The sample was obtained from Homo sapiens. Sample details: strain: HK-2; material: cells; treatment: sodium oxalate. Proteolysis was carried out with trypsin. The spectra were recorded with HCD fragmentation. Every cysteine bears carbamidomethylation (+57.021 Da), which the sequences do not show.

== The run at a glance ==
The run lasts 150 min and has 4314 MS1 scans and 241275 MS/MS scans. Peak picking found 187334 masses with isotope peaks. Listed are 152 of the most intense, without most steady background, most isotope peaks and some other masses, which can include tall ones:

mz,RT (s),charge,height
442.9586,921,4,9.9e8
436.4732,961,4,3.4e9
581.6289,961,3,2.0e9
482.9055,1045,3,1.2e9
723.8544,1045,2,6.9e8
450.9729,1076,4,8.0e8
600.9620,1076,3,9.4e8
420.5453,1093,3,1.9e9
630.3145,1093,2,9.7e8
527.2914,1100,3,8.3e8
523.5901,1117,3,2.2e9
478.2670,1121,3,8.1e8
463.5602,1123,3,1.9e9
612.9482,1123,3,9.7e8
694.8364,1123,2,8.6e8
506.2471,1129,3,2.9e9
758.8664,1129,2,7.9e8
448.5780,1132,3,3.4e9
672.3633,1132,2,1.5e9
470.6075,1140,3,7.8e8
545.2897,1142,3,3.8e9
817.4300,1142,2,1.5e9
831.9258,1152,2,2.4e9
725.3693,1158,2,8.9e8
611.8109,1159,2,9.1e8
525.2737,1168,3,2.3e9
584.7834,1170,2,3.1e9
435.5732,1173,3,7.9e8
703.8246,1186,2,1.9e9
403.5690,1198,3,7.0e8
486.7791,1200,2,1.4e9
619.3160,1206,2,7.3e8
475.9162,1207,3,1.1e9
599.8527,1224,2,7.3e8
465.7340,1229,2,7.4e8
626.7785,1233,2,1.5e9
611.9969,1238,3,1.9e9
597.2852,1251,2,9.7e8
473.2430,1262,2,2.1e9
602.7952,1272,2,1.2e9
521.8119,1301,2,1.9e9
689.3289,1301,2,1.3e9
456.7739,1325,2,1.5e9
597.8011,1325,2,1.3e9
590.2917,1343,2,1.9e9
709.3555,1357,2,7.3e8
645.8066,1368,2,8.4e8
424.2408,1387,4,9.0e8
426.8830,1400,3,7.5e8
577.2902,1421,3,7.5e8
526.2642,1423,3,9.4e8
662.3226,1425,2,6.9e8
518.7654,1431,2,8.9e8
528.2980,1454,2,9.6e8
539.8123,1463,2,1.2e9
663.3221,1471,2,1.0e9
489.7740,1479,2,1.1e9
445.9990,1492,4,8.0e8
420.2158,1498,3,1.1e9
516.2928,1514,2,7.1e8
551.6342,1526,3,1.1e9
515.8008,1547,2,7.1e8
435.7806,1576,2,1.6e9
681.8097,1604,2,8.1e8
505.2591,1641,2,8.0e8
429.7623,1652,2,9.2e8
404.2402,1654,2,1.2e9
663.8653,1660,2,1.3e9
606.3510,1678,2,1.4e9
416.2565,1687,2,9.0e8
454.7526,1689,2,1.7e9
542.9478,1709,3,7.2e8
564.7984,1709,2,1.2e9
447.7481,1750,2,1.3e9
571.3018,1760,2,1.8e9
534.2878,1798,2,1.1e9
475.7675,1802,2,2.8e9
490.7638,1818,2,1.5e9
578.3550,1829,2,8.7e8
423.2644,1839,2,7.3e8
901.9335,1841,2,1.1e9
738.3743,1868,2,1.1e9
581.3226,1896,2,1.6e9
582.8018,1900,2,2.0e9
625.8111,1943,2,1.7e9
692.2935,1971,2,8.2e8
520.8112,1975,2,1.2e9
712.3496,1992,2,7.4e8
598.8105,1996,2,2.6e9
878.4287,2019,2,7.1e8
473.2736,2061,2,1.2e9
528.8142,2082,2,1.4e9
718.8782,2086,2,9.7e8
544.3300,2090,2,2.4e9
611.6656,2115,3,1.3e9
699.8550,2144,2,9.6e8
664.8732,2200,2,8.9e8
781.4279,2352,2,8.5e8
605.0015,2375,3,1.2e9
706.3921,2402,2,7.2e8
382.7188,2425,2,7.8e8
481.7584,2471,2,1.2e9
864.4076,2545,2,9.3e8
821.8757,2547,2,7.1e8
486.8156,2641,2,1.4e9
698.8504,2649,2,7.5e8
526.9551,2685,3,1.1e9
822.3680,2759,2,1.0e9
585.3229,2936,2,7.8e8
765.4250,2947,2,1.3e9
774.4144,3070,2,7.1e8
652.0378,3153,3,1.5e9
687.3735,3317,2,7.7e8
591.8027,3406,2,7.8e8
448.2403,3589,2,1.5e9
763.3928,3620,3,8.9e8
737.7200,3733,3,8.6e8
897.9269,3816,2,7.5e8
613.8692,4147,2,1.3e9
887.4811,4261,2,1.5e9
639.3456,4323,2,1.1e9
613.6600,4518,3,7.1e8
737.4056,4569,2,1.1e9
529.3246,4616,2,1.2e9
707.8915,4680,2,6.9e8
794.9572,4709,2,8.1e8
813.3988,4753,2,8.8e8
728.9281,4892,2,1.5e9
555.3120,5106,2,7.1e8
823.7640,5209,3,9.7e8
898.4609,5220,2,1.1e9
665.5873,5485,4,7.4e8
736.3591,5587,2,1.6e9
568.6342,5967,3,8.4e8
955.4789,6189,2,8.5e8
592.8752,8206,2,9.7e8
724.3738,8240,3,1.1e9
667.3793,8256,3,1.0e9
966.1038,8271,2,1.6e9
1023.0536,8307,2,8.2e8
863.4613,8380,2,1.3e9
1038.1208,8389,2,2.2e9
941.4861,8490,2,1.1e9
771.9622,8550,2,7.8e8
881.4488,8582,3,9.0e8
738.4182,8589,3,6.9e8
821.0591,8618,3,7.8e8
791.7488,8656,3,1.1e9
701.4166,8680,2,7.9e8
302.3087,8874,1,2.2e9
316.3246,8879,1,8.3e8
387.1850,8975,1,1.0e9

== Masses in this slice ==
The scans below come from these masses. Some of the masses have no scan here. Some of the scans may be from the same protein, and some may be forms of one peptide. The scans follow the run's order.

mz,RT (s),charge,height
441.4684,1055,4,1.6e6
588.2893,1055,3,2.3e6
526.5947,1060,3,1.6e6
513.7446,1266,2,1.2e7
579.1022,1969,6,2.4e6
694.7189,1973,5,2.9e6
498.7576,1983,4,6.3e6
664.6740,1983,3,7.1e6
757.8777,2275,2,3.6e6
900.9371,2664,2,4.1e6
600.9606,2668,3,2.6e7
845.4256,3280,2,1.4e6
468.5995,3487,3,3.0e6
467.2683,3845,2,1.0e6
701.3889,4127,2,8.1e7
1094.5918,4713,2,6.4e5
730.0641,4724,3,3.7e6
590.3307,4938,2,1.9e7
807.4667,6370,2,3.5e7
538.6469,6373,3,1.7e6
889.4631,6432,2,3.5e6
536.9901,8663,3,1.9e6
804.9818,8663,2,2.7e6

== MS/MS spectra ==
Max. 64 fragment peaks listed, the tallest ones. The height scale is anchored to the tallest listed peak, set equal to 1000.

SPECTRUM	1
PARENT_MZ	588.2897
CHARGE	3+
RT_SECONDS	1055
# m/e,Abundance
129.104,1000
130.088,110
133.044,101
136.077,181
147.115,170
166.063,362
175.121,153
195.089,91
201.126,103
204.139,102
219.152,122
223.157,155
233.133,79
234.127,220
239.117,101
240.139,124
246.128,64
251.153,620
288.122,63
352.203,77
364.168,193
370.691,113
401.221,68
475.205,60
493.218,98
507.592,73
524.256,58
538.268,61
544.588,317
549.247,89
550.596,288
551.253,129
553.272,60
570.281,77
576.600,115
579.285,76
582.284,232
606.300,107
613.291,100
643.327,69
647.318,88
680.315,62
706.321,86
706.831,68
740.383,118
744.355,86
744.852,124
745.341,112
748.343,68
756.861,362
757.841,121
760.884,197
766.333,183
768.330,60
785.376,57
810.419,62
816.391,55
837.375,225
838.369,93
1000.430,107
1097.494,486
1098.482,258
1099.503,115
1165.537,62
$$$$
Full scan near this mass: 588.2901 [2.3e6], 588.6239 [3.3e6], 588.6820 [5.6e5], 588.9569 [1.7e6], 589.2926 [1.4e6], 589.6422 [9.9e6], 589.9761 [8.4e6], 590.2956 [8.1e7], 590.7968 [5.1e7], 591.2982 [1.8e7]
Putative peptide: IHTGEKPYACLECGK (99%)
Source protein: Zinc finger protein 787 (ZNF787, Q6DD87)
Peak assignments:
m/z 147.115: y_1+
m/z 204.139: y_2+
m/z 364.168: y_3+
m/z 493.218: y_4+
m/z 606.300: y_5+
m/z 766.333: y_6+
m/z 837.375: y_7+
m/z 1000.430: y_8+
m/z 1097.494: y_9+
m/z 549.247: y_9++
m/z 613.291: y_10++
m/z 706.321: y_12++
m/z 756.861: y_13++
m/z 550.596: y_14+++
m/z 251.153: b_2+
m/z 352.203: b_3+
m/z 538.268: b_5+
m/z 579.285: b_10++
m/z 129.104: y_1-H2O+
m/z 130.088: y_1-NH3+
m/z 475.205: y_4-H2O+
m/z 748.343: y_13-NH3++
m/z 816.391: y_14-H2O++
m/z 570.281: b_10-H2O++
m/z 223.157: a_2+
m/z 582.284: precursor-H2O+++
m/z 288.122: internal TGE
m/z 133.044: imm(C(cam))
m/z 136.077: imm(Y)

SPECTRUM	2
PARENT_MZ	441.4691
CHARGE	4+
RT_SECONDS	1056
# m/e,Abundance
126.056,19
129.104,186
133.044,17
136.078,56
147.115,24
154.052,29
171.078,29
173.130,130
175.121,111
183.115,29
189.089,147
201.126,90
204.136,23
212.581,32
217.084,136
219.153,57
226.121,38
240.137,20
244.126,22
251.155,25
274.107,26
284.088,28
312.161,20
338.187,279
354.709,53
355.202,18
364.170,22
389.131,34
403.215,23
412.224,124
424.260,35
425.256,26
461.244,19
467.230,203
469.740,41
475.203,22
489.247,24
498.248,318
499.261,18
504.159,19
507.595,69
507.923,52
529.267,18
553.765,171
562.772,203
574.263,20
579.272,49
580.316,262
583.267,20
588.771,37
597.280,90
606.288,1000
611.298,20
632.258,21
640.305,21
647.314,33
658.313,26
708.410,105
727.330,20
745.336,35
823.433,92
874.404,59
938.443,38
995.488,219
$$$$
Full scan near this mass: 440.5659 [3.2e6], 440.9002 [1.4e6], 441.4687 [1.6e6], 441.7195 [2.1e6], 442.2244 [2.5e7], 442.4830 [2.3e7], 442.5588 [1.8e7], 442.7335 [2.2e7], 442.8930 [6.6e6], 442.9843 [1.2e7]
Same neutral mass as scan 1, in a different charge state and at about the same time. Shared peaks include scan 1's b_2+, b_10++, y_1+, y_2+, y_3+ and y_5+.
Putative peptide: IHTGEKPYACLECGK (90%)
Source protein: Zinc finger protein 787 (ZNF787, Q6DD87)
Peak assignments:
m/z 147.115: y_1+
m/z 204.136: y_2+
m/z 364.170: y_3+
m/z 606.288: y_5+
m/z 251.155: b_2+
m/z 499.261: b_9++
m/z 579.272: b_10++
m/z 467.230: b_12+++
m/z 129.104: y_1-H2O+
m/z 475.203: y_4-H2O+
m/z 355.202: internal EKP
m/z 412.224: internal GEKP
m/z 133.044: imm(C(cam))
m/z 136.078: imm(Y)

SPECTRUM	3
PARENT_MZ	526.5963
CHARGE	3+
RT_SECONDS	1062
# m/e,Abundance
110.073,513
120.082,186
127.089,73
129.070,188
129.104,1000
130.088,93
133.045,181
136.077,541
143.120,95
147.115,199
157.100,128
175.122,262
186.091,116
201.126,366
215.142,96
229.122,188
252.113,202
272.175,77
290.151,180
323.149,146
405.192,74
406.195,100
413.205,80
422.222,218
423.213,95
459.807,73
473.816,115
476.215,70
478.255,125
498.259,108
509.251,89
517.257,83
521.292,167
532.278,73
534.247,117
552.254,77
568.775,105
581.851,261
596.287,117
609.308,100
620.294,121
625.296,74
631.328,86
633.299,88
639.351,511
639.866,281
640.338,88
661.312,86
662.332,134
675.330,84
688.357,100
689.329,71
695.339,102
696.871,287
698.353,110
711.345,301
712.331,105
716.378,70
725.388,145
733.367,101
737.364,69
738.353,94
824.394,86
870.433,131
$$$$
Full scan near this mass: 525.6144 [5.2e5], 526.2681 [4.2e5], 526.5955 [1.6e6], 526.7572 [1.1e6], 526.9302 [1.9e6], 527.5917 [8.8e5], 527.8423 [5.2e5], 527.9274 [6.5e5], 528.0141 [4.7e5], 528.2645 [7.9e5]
Putative peptide: GVGVEHEHLVDCAR (99%)
Source protein: Mitochondrial-processing peptidase subunit alpha (PMPCA, Q10713)
Peak assignments:
m/z 175.122: y_1+
m/z 406.195: y_3+
m/z 620.294: y_5+
m/z 733.367: y_6+
m/z 870.433: y_7+
m/z 568.775: y_9++
m/z 633.299: y_10++
m/z 711.345: y_12++
m/z 157.100: b_2+
m/z 290.151: b_6++
m/z 423.213: b_8++
m/z 252.113: y_4-H2O++
m/z 129.104: a_2+
m/z 517.257: internal HEHL
m/z 110.073: imm(H)
m/z 133.045: imm(C(cam))

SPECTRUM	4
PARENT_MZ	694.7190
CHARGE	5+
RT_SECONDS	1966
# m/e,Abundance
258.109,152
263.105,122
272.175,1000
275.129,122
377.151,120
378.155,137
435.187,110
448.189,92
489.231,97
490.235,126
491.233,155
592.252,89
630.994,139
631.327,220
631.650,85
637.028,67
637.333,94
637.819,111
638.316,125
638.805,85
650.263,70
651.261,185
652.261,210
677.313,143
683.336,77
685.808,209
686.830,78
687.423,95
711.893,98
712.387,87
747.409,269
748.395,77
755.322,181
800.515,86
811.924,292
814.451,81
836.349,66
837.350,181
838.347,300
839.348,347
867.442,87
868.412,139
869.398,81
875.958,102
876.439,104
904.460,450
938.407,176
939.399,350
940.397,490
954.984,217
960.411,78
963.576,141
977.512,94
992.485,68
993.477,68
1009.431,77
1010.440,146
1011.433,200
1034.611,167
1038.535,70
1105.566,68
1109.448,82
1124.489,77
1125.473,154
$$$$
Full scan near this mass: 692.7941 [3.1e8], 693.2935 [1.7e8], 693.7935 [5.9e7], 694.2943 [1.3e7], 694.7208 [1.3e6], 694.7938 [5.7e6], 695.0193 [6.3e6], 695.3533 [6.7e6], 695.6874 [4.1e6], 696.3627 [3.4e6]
Putative peptide: HHWMYNATSYHHSYEDTGLLCIHASADPR (90%)
Source protein: Mitochondrial-processing peptidase subunit alpha (PMPCA, Q10713)
Peak assignments:
m/z 272.175: y_2+
m/z 275.129: b_2+
m/z 592.252: b_4+
m/z 755.322: b_5+
m/z 378.155: b_5++
m/z 435.187: b_6++
m/z 940.397: b_7+
m/z 1109.448: b_18++

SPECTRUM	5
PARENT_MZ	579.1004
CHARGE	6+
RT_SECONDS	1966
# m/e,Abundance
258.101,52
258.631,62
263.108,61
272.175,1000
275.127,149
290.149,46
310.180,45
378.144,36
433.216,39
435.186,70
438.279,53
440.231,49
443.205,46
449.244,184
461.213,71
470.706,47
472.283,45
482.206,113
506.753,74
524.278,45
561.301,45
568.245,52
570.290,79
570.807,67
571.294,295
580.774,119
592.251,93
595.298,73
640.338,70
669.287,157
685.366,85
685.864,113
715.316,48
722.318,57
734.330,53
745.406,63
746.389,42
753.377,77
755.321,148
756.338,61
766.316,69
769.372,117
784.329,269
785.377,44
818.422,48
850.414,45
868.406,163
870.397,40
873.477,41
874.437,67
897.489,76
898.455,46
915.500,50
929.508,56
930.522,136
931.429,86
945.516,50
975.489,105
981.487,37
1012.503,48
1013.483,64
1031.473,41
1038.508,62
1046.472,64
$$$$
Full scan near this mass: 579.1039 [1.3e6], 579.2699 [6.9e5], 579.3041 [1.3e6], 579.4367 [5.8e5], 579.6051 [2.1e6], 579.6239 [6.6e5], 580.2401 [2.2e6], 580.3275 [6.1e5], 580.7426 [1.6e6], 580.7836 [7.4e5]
Same neutral mass as scan 4, in a different charge state and at about the same time. Shared peaks include that scan's b_2+, b_4+, b_5+, b_6++ and y_2+.
Putative peptide: HHWMYNATSYHHSYEDTGLLCIHASADPR (90%)
Source protein: Mitochondrial-processing peptidase subunit alpha (PMPCA, Q10713)
Peak assignments:
m/z 272.175: y_2+
m/z 753.377: y_7+
m/z 570.290: y_10++
m/z 275.127: b_2+
m/z 461.213: b_3+
m/z 592.251: b_4+
m/z 755.321: b_5+
m/z 435.186: b_6++
m/z 470.706: b_7++
m/z 440.231: y_4-H2O+
m/z 1012.503: y_18-H2O++
m/z 443.205: b_3-H2O+
m/z 433.216: a_3+

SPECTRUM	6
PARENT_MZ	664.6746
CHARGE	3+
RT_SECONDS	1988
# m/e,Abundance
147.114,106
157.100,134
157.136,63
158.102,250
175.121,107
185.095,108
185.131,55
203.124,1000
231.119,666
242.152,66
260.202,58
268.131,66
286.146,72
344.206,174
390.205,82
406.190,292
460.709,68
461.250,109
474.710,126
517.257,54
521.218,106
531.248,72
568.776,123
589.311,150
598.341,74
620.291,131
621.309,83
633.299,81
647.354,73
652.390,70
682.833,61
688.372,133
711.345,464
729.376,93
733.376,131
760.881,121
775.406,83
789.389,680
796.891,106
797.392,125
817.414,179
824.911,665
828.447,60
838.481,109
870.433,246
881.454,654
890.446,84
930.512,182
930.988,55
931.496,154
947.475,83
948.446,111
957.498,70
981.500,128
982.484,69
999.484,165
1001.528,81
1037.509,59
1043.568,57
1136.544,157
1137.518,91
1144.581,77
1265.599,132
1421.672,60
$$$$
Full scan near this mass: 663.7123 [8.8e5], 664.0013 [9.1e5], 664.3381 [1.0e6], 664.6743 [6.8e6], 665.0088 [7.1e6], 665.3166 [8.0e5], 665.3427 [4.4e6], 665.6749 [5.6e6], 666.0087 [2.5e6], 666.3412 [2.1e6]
Compared with scan 3, this peptide measures about 414.23 Da heavier. The peaks in common include scan 3's y_1+, y_3+, y_5+, y_6+, y_7+, y_9++, y_10++ and y_12++.
Putative peptide: MVLAGVGVEHEHLVDCAR (99%)
Source protein: Mitochondrial-processing peptidase subunit alpha (PMPCA, Q10713)
Peak assignments:
m/z 175.121: y_1+
m/z 406.190: y_3+
m/z 521.218: y_4+
m/z 620.291: y_5+
m/z 733.376: y_6+
m/z 870.433: y_7+
m/z 999.484: y_8+
m/z 1136.544: y_9+
m/z 568.776: y_9++
m/z 1265.599: y_10+
m/z 633.299: y_10++
m/z 682.833: y_11++
m/z 1421.672: y_12+
m/z 711.345: y_12++
m/z 760.881: y_13++
m/z 789.389: y_14++
m/z 824.911: y_15++
m/z 881.454: y_16++
m/z 930.988: y_17++
m/z 231.119: b_2+
m/z 344.206: b_3+
m/z 203.124: a_2+
m/z 157.100: internal GV
m/z 157.136: internal LA-CO
m/z 185.131: internal LA
m/z 242.152: internal LAG
m/z 268.131: internal GVE-H2O
m/z 286.146: internal GVE
m/z 517.257: internal HEHL
Probable co-eluting peptide: KNGVQAMVEFDSVQSAQR, charge 3, m/z 665.34; its peaks: y_4+ 461.250, y_5+ 589.311, b_6+ 598.341, b_8+ 828.447, y_8+ 890.446, b_9+ 957.498

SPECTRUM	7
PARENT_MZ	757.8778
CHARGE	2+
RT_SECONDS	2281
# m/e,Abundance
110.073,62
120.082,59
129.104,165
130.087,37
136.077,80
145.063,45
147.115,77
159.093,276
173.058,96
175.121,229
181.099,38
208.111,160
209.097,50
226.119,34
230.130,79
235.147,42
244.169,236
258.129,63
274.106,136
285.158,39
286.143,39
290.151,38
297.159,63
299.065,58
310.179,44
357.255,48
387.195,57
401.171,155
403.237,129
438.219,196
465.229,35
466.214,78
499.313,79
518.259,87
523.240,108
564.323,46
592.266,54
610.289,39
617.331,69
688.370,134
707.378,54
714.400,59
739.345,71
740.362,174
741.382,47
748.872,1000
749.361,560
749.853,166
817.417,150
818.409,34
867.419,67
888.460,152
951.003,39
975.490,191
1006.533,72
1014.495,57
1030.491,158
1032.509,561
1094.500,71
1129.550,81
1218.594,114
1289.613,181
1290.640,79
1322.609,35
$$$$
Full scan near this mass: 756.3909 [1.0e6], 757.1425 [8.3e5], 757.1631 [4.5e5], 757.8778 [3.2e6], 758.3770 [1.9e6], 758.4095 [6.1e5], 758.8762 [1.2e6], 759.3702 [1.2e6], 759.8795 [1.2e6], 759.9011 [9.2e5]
Putative peptide: QPAWGSAEAVDIDR (99%)
Source protein: Mitochondrial-processing peptidase subunit alpha (PMPCA, Q10713)
Peak assignments:
m/z 175.121: y_1+
m/z 290.151: y_2+
m/z 403.237: y_3+
m/z 518.259: y_4+
m/z 617.331: y_5+
m/z 688.370: y_6+
m/z 817.417: y_7+
m/z 888.460: y_8+
m/z 975.490: y_9+
m/z 1032.509: y_10+
m/z 1218.594: y_11+
m/z 1289.613: y_12+
m/z 226.119: b_2+
m/z 297.159: b_3+
m/z 1014.495: y_10-H2O+
m/z 208.111: b_2-H2O+
m/z 209.097: b_2-NH3+
m/z 465.229: b_4-H2O+
m/z 466.214: b_4-NH3+
m/z 523.240: b_5-NH3+
m/z 1094.500: b_11-H2O+
m/z 1322.609: b_13-H2O+
m/z 748.872: precursor-H2O++
m/z 749.361: precursor-NH3++
m/z 145.063: internal GS
m/z 258.129: internal AW
m/z 286.143: internal AVD
m/z 159.093: imm(W)

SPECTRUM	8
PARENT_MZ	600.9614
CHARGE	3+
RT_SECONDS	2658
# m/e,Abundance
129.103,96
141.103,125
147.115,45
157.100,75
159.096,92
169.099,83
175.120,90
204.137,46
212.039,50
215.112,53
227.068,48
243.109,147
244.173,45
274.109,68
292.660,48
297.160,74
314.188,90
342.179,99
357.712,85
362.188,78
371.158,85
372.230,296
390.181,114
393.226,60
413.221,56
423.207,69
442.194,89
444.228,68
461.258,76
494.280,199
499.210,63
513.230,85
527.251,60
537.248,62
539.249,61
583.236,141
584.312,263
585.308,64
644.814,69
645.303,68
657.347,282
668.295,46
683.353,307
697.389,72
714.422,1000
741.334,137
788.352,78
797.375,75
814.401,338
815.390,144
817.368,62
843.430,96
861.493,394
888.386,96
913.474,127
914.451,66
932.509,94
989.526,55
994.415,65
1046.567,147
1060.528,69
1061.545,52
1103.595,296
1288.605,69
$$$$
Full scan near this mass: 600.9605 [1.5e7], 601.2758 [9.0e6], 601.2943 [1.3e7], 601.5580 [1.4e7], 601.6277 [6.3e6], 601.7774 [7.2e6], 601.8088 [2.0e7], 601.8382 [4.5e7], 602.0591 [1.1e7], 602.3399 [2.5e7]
Putative peptide: APSADAPMFVMGVNHEK (99%)
Source protein: Glyceraldehyde-3-phosphate dehydrogenase (GAPDH, P04406)
Peak assignments:
m/z 147.115: y_1+
m/z 413.221: y_3+
m/z 527.251: y_4+
m/z 683.353: y_6+
m/z 342.179: y_6++
m/z 814.401: y_7+
m/z 913.474: y_8+
m/z 1060.528: y_9+
m/z 1288.605: y_11+
m/z 644.814: y_11++
m/z 169.099: b_2+
m/z 442.194: b_5+
m/z 513.230: b_6+
m/z 741.334: b_8+
m/z 888.386: b_9+
m/z 129.103: y_1-H2O+
m/z 797.375: y_7-NH3+
m/z 141.103: a_2+
m/z 371.158: internal PSAD
m/z 539.249: internal PSADAP

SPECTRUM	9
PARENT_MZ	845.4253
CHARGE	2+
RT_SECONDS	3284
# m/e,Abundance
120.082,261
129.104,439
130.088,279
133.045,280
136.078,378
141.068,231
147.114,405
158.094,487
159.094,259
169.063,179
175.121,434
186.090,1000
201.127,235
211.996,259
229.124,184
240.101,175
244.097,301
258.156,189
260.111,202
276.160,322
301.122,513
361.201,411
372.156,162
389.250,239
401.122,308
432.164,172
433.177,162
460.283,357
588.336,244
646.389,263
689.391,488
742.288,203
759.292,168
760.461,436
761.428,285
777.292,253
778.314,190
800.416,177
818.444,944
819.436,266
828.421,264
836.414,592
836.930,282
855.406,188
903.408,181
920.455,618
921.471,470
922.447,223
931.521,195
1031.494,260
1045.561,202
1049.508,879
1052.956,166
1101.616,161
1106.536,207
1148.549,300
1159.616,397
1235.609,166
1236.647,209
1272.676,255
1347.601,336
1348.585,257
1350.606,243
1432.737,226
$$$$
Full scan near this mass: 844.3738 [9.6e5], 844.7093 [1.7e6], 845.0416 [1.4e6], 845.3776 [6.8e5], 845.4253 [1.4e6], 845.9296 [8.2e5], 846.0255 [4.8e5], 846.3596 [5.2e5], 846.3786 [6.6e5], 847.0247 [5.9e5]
Putative peptide: QECLNNIGDASSLIR (99%)
Source protein: Transportin-2 (TNPO2, O14787)
Peak assignments:
m/z 175.121: y_1+
m/z 646.389: y_6+
m/z 761.428: y_7+
m/z 818.444: y_8+
m/z 931.521: y_9+
m/z 1045.561: y_10+
m/z 1159.616: y_11+
m/z 1272.676: y_12+
m/z 1432.737: y_13+
m/z 158.094: y_1-NH3+
m/z 800.416: y_8-H2O+
m/z 240.101: b_2-H2O+
m/z 401.122: b_3-NH3+
m/z 742.288: b_6-NH3+
m/z 836.414: precursor-H2O++
m/z 244.097: internal GDA
m/z 133.045: imm(C(cam))

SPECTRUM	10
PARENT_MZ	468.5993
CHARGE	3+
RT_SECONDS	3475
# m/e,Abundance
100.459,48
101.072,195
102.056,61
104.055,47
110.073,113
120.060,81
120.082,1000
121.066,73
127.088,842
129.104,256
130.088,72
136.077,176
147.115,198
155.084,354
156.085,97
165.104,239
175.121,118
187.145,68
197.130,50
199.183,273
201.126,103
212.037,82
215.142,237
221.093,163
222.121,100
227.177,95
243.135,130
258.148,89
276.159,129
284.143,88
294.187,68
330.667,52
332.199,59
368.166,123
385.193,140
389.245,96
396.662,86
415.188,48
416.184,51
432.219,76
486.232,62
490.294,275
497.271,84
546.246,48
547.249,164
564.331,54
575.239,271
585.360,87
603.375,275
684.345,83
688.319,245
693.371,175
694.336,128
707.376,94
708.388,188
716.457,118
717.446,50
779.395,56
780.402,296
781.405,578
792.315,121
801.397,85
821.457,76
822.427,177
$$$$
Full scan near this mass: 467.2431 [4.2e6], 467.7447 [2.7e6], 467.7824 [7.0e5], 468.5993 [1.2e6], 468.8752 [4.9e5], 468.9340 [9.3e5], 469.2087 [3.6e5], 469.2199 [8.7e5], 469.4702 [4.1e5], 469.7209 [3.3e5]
Putative peptide: DSKDEILLTLEK (99%)
Source protein: Mitochondrial-processing peptidase subunit alpha (PMPCA, Q10713)
Peak assignments:
m/z 147.115: y_1+
m/z 276.159: y_2+
m/z 389.245: y_3+
m/z 490.294: y_4+
m/z 603.375: y_5+
m/z 716.457: y_6+
m/z 575.239: b_5+
m/z 688.319: b_6+
m/z 129.104: y_1-H2O+
m/z 130.088: y_1-NH3+
m/z 258.148: y_2-H2O+
m/z 585.360: y_5-H2O+
m/z 102.056: imm(E)

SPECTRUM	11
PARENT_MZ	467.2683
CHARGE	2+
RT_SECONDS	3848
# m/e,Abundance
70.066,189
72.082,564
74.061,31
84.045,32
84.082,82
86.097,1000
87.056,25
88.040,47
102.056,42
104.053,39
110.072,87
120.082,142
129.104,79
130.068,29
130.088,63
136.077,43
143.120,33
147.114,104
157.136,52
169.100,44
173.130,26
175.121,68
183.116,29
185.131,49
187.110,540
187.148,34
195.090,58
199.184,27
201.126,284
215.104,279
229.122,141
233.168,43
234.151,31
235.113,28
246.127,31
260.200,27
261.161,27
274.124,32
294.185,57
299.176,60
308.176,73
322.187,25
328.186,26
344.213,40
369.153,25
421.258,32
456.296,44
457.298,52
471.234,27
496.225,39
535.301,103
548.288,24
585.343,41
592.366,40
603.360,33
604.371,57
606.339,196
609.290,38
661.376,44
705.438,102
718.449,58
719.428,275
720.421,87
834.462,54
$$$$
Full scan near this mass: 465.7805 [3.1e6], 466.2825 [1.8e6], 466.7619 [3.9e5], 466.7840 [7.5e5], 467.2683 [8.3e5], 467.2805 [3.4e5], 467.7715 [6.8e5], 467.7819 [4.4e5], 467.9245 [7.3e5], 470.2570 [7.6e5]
Putative peptide: DVLANVFR (99%)
Source protein: Transportin-2 (TNPO2, O14787)
Peak assignments:
m/z 175.121: y_1+
m/z 322.187: y_2+
m/z 421.258: y_3+
m/z 535.301: y_4+
m/z 606.339: y_5+
m/z 719.428: y_6+
m/z 215.104: b_2+
m/z 328.186: b_3+
m/z 88.040: a_1+
m/z 187.110: a_2+
m/z 157.136: internal LA-CO
m/z 185.131: internal LA
m/z 72.082: imm(V)
m/z 86.097: imm(L/I)
m/z 87.056: imm(N)
m/z 120.082: imm(F)

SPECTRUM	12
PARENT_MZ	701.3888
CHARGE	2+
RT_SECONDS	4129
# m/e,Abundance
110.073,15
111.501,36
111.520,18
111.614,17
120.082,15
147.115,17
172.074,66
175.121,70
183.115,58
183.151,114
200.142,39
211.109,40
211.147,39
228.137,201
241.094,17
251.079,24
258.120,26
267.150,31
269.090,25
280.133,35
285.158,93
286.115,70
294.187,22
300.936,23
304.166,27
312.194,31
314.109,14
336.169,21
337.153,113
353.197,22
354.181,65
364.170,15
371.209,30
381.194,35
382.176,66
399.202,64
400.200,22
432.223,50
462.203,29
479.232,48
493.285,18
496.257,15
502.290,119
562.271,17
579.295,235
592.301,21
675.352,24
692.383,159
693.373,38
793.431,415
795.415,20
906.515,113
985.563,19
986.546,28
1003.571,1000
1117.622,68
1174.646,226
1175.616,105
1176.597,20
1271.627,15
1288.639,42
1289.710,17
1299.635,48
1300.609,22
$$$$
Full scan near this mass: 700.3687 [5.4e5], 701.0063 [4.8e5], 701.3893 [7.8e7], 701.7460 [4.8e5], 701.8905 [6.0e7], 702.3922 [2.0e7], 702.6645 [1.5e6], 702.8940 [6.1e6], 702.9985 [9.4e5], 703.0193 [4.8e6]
Putative peptide: INGNPITIFQER (99%)
Source protein: Glyceraldehyde-3-phosphate dehydrogenase (GAPDH, P04406)
Peak assignments:
m/z 175.121: y_1+
m/z 304.166: y_2+
m/z 432.223: y_3+
m/z 579.295: y_4+
m/z 692.383: y_5+
m/z 793.431: y_6+
m/z 906.515: y_7+
m/z 1003.571: y_8+
m/z 502.290: y_8++
m/z 1117.622: y_9+
m/z 1174.646: y_10+
m/z 228.137: b_2+
m/z 285.158: b_3+
m/z 399.202: b_4+
m/z 496.257: b_5+
m/z 562.271: y_4-NH3+
m/z 675.352: y_5-NH3+
m/z 985.563: y_8-H2O+
m/z 986.546: y_8-NH3+
m/z 493.285: y_8-H2O++
m/z 211.109: b_2-NH3+
m/z 267.150: b_3-H2O+
m/z 381.194: b_4-H2O+
m/z 382.176: b_4-NH3+
m/z 479.232: b_5-NH3+
m/z 693.373: b_7-NH3+
m/z 200.142: a_2+
m/z 371.209: a_4+
m/z 172.074: internal NG
m/z 183.151: internal PI-CO
m/z 211.147: internal PI
m/z 294.187: internal PIT-H2O
m/z 312.194: internal PIT
m/z 120.082: imm(F)

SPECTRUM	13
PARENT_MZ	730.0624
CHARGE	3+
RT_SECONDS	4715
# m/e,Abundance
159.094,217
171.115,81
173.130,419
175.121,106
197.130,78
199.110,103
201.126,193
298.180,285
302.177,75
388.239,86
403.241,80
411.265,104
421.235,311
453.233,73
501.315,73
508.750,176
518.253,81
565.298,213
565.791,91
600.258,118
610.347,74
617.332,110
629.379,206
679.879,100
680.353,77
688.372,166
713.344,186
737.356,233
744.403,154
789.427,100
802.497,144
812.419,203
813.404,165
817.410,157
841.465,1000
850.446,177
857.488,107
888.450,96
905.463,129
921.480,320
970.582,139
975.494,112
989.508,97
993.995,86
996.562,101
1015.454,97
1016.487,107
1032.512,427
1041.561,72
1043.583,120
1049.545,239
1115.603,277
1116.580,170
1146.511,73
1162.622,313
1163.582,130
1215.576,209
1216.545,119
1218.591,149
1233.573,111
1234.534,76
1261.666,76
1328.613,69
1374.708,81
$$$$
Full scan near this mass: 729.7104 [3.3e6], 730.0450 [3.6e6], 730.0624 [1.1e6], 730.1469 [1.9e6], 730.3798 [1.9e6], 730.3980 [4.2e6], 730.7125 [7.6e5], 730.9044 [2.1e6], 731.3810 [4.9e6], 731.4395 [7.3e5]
Relative to scan 7, the neutral mass is about 673.42 Da heavier. Recurring here: scan 7's y_4+, y_5+, y_6+, y_7+, y_8+, y_9+, y_10+ and y_11+. Shifted by that mass: that scan's b_3+ to 970.582 (b_9+ here).
Putative peptide: KYLLGVQPAWGSAEAVDIDR (90%)
Source protein: Mitochondrial-processing peptidase subunit alpha (PMPCA, Q10713)
Peak assignments:
m/z 175.121: y_1+
m/z 403.241: y_3+
m/z 518.253: y_4+
m/z 617.332: y_5+
m/z 688.372: y_6+
m/z 817.410: y_7+
m/z 888.450: y_8+
m/z 975.494: y_9+
m/z 1032.512: y_10+
m/z 1218.591: y_11+
m/z 802.497: b_7+
m/z 970.582: b_9+
m/z 501.315: b_4-NH3+
m/z 159.094: imm(W)

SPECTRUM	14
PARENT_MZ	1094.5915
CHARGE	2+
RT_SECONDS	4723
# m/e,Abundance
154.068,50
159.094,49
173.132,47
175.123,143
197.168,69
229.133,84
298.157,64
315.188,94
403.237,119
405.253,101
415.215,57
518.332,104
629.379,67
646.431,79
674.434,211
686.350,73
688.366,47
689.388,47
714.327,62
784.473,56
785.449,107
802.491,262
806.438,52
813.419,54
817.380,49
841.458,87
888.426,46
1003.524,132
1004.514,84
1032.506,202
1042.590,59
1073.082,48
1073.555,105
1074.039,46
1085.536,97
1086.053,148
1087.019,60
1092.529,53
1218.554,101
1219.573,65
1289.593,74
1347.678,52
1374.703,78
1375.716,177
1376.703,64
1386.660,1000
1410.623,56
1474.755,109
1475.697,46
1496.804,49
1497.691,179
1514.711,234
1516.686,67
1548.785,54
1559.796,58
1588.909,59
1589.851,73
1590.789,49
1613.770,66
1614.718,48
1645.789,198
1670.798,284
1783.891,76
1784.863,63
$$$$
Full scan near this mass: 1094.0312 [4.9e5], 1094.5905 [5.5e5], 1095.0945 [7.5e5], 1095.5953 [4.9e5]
The same neutral mass as scan 13, at another charge and at about the same time. Recurring here: scan 13's b_7+, y_3+, y_6+ and y_10+.
Putative peptide: KYLLGVQPAWGSAEAVDIDR (99%)
Source protein: Mitochondrial-processing peptidase subunit alpha (PMPCA, Q10713)
Peak assignments:
m/z 403.237: y_3+
m/z 688.366: y_6+
m/z 888.426: y_8+
m/z 1032.506: y_10+
m/z 1218.554: y_11+
m/z 1289.593: y_12+
m/z 1386.660: y_13+
m/z 1514.711: y_14+
m/z 1613.770: y_15+
m/z 1670.798: y_16+
m/z 1783.891: y_17+
m/z 405.253: b_3+
m/z 518.332: b_4+
m/z 674.434: b_6+
m/z 802.491: b_7+
m/z 1497.691: y_14-NH3+
m/z 784.473: b_7-H2O+
m/z 785.449: b_7-NH3+
m/z 646.431: a_6+
m/z 1086.053: precursor-NH3++
m/z 159.094: imm(W)

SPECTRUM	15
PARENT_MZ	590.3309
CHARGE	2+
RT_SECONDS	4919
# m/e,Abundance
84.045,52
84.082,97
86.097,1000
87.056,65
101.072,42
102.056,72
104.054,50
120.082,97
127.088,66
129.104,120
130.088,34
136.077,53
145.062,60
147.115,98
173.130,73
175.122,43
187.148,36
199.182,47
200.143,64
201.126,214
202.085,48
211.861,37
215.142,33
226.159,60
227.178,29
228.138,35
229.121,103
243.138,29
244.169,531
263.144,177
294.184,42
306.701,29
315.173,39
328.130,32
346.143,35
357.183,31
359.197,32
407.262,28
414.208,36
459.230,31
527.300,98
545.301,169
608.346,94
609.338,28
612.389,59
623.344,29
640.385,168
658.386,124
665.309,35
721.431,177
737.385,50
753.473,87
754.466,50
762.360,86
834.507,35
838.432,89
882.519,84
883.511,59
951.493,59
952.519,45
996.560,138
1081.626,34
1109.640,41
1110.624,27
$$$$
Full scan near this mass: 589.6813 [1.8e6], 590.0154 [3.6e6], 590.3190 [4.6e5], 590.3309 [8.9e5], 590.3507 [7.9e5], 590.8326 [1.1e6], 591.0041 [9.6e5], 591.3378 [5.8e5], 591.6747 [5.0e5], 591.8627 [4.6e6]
Putative peptide: SGSNIISNLFK (98%)
Source protein: CD81 antigen (CD81, P60033)
Peak assignments:
m/z 147.115: y_1+
m/z 294.184: y_2+
m/z 608.346: y_5+
m/z 721.431: y_6+
m/z 145.062: b_2+
m/z 346.143: b_4+
m/z 459.230: b_5+
m/z 129.104: y_1-H2O+
m/z 130.088: y_1-NH3+
m/z 328.130: b_4-H2O+
m/z 84.082: imm(K-NH3)
m/z 86.097: imm(L/I)
m/z 87.056: imm(N)
m/z 120.082: imm(F)

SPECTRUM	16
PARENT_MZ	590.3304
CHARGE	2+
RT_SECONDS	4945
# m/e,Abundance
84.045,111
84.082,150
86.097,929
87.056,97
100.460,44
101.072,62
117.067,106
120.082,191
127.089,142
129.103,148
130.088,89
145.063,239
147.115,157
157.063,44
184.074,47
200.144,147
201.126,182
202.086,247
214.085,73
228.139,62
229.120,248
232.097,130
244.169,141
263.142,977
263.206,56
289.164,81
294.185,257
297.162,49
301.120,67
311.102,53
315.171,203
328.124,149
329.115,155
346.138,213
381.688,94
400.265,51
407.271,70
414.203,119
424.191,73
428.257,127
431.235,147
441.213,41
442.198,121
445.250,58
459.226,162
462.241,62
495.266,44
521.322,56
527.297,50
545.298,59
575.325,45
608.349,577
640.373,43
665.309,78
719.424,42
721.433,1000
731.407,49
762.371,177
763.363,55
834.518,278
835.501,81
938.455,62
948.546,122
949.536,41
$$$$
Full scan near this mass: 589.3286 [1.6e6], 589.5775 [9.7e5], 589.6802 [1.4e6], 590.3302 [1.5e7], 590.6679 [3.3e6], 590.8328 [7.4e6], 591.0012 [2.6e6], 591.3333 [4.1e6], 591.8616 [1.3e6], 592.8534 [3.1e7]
Same precursor as scan 15 and at about the same time. The peaks in common include scan 15's b_2+, b_4+, b_5+, y_1+, y_2+, y_5+ and y_6+.
Putative peptide: SGSNIISNLFK (99%)
Source protein: CD81 antigen (CD81, P60033)
Peak assignments:
m/z 147.115: y_1+
m/z 294.185: y_2+
m/z 407.271: y_3+
m/z 608.349: y_5+
m/z 721.433: y_6+
m/z 834.518: y_7+
m/z 145.063: b_2+
m/z 232.097: b_3+
m/z 346.138: b_4+
m/z 459.226: b_5+
m/z 129.103: y_1-H2O+
m/z 130.088: y_1-NH3+
m/z 214.085: b_3-H2O+
m/z 329.115: b_4-NH3+
m/z 441.213: b_5-H2O+
m/z 442.198: b_5-NH3+
m/z 117.067: a_2+
m/z 184.074: internal SN-H2O
m/z 201.126: internal IS
m/z 202.086: internal SN
m/z 228.139: internal NI
m/z 297.162: internal SNI-H2O
m/z 315.171: internal SNI
m/z 428.257: internal SNII
m/z 462.241: internal SNLF
m/z 84.082: imm(K-NH3)
m/z 86.097: imm(L/I)
m/z 87.056: imm(N)
m/z 120.082: imm(F)

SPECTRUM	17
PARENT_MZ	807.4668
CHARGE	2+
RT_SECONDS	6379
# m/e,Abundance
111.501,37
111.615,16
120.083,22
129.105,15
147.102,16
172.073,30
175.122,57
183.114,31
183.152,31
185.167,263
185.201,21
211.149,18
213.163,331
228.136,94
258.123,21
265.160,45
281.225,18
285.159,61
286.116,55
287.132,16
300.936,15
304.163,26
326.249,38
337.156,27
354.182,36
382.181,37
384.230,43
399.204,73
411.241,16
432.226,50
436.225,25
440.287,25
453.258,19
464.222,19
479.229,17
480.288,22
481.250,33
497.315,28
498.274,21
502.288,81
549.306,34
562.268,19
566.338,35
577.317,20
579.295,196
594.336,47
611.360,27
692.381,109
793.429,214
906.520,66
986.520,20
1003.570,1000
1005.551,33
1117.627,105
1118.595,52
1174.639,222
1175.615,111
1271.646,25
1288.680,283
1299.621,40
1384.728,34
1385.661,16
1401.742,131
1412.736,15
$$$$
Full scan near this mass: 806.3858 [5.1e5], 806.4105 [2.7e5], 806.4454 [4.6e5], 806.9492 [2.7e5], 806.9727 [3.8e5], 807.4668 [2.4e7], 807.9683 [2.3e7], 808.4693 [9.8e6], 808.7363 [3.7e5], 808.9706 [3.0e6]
Relative to scan 12, this peptide measures about 212.16 Da heavier. The peaks in common include that scan's y_4+, y_5+, y_6+, y_7+, y_8+, y_8++, y_9+ and y_10+. Moved by the same mass: that scan's b_2+ to 440.287 (b_4+ here), b_3+ to 497.315 (b_5+ here), b_4+ to 611.360 (b_6+ here).
Putative peptide: LVINGNPITIFQER (99%)
Source protein: Glyceraldehyde-3-phosphate dehydrogenase (GAPDH, P04406)
Peak assignments:
m/z 175.122: y_1+
m/z 304.163: y_2+
m/z 432.226: y_3+
m/z 579.295: y_4+
m/z 692.381: y_5+
m/z 793.429: y_6+
m/z 906.520: y_7+
m/z 1003.570: y_8+
m/z 502.288: y_8++
m/z 1117.627: y_9+
m/z 1174.639: y_10+
m/z 1288.680: y_11+
m/z 213.163: b_2+
m/z 326.249: b_3+
m/z 440.287: b_4+
m/z 497.315: b_5+
m/z 611.360: b_6+
m/z 562.268: y_4-NH3+
m/z 1271.646: y_11-NH3+
m/z 1384.728: y_12-NH3+
m/z 480.288: b_5-NH3+
m/z 594.336: b_6-NH3+
m/z 185.167: a_2+
m/z 172.073: internal NG
m/z 183.152: internal PI-CO
m/z 211.149: internal PI
m/z 228.136: internal IN
m/z 285.159: internal ING
m/z 286.116: internal NGN
m/z 384.230: internal VING
m/z 399.204: internal INGN
m/z 120.083: imm(F)

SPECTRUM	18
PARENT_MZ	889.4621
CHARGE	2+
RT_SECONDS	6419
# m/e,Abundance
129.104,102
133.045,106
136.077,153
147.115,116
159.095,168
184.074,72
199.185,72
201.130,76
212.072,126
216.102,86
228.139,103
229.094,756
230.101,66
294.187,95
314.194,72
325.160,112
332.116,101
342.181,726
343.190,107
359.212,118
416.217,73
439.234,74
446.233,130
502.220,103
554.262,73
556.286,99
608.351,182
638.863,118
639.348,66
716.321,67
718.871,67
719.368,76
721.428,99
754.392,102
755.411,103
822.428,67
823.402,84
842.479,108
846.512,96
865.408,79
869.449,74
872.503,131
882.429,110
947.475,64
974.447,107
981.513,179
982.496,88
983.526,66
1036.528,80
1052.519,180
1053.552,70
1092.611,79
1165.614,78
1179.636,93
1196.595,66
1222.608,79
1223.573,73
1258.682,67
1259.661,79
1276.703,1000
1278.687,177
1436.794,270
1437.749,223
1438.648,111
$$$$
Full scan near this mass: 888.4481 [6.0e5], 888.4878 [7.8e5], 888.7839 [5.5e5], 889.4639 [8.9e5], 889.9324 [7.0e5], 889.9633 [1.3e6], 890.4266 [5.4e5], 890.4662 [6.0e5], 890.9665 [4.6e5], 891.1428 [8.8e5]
Compared with scan 15, the neutral mass is about 598.26 Da heavier. The peaks in common include that scan's y_1+, y_2+, y_5+ and y_6+.
Putative peptide: NNLCPSGSNIISNLFK (99%)
Source protein: CD81 antigen (CD81, P60033)
Peak assignments:
m/z 147.115: y_1+
m/z 294.187: y_2+
m/z 608.351: y_5+
m/z 721.428: y_6+
m/z 1092.611: y_10+
m/z 1179.636: y_11+
m/z 1276.703: y_12+
m/z 638.863: y_12++
m/z 718.871: y_13++
m/z 229.094: b_2+
m/z 342.181: b_3+
m/z 502.220: b_4+
m/z 129.104: y_1-H2O+
m/z 1258.682: y_12-H2O+
m/z 1259.661: y_12-NH3+
m/z 212.072: b_2-NH3+
m/z 325.160: b_3-NH3+
m/z 133.045: imm(C(cam))
m/z 719.368: y_13++ 13C

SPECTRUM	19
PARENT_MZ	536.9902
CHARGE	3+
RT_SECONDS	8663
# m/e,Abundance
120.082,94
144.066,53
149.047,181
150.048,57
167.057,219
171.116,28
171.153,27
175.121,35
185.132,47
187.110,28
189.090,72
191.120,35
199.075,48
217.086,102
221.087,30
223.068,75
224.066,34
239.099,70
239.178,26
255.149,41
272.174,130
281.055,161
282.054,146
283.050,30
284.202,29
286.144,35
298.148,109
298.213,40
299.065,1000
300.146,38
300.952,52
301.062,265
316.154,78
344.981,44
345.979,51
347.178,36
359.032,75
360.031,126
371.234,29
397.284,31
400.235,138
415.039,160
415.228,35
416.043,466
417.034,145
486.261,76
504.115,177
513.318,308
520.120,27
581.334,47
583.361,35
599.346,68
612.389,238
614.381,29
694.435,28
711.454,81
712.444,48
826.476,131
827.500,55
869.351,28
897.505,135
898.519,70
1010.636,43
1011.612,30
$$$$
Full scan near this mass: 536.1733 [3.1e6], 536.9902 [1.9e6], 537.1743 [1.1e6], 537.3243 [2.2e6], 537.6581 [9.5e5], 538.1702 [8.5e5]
Putative peptide: DTVVALLADVVLQPR (99%)
Source protein: Mitochondrial-processing peptidase subunit alpha (PMPCA, Q10713)
Peak assignments:
m/z 175.121: y_1+
m/z 272.174: y_2+
m/z 400.235: y_3+
m/z 513.318: y_4+
m/z 612.389: y_5+
m/z 711.454: y_6+
m/z 826.476: y_7+
m/z 217.086: b_2+
m/z 316.154: b_3+
m/z 415.228: b_4+
m/z 486.261: b_5+
m/z 599.346: b_6+
m/z 255.149: y_2-NH3+
m/z 694.435: y_6-NH3+
m/z 199.075: b_2-H2O+
m/z 581.334: b_6-H2O+
m/z 189.090: a_2+
m/z 284.202: internal VAL
m/z 286.144: internal ADV
m/z 298.213: internal ALL
m/z 371.234: internal TVVA
m/z 397.284: internal VALL

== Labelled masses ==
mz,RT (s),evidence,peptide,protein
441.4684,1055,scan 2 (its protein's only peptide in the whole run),IHTGEKPYACLECGK,ZNF787 (rests on one peptide)
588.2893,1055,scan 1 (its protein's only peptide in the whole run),IHTGEKPYACLECGK,ZNF787 (rests on one peptide)
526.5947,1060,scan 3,GVGVEHEHLVDCAR,PMPCA
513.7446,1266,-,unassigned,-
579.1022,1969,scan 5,HHWMYNATSYHHSYEDTGLLCIHASADPR,PMPCA
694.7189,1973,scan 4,HHWMYNATSYHHSYEDTGLLCIHASADPR,PMPCA
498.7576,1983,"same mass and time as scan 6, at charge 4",MVLAGVGVEHEHLVDCAR,PMPCA
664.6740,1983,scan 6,MVLAGVGVEHEHLVDCAR,PMPCA
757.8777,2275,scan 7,QPAWGSAEAVDIDR,PMPCA
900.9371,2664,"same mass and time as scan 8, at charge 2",APSADAPMFVMGVNHEK,GAPDH
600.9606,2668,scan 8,APSADAPMFVMGVNHEK,GAPDH
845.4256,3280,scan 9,QECLNNIGDASSLIR,TNPO2
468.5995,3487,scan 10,DSKDEILLTLEK,PMPCA
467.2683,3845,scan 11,DVLANVFR,TNPO2
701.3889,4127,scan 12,INGNPITIFQER,GAPDH
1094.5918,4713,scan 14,KYLLGVQPAWGSAEAVDIDR,PMPCA
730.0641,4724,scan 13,KYLLGVQPAWGSAEAVDIDR,PMPCA
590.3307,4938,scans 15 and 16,SGSNIISNLFK,CD81
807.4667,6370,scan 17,LVINGNPITIFQER,GAPDH
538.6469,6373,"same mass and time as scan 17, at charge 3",LVINGNPITIFQER,GAPDH
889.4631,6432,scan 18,NNLCPSGSNIISNLFK,CD81
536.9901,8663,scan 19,DTVVALLADVVLQPR,PMPCA
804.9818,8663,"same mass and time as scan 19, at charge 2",DTVVALLADVVLQPR,PMPCA

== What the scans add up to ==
- Scans 3, 4, 5, 6, 7, 10, 13, 14 and 19: 7 peptides of Mitochondrial-processing peptidase subunit alpha (PMPCA, Q10713). These scans cover residues 124-135, 161-175, 251-288 and 371-399 of its 525 residues.
- Scans 8, 12 and 17: 3 peptides of Glyceraldehyde-3-phosphate dehydrogenase (GAPDH, P04406). These scans cover residues 67-80 and 123-139 of its 335 residues.
- Scans 9 and 11: 2 peptides of Transportin-2 (TNPO2, O14787). These scans cover residues 91-105 and 381-388 of its 897 residues.
- Scans 15, 16 and 18: 2 peptides of CD81 antigen (CD81, P60033). These scans cover residues 172-187 of its 236 residues.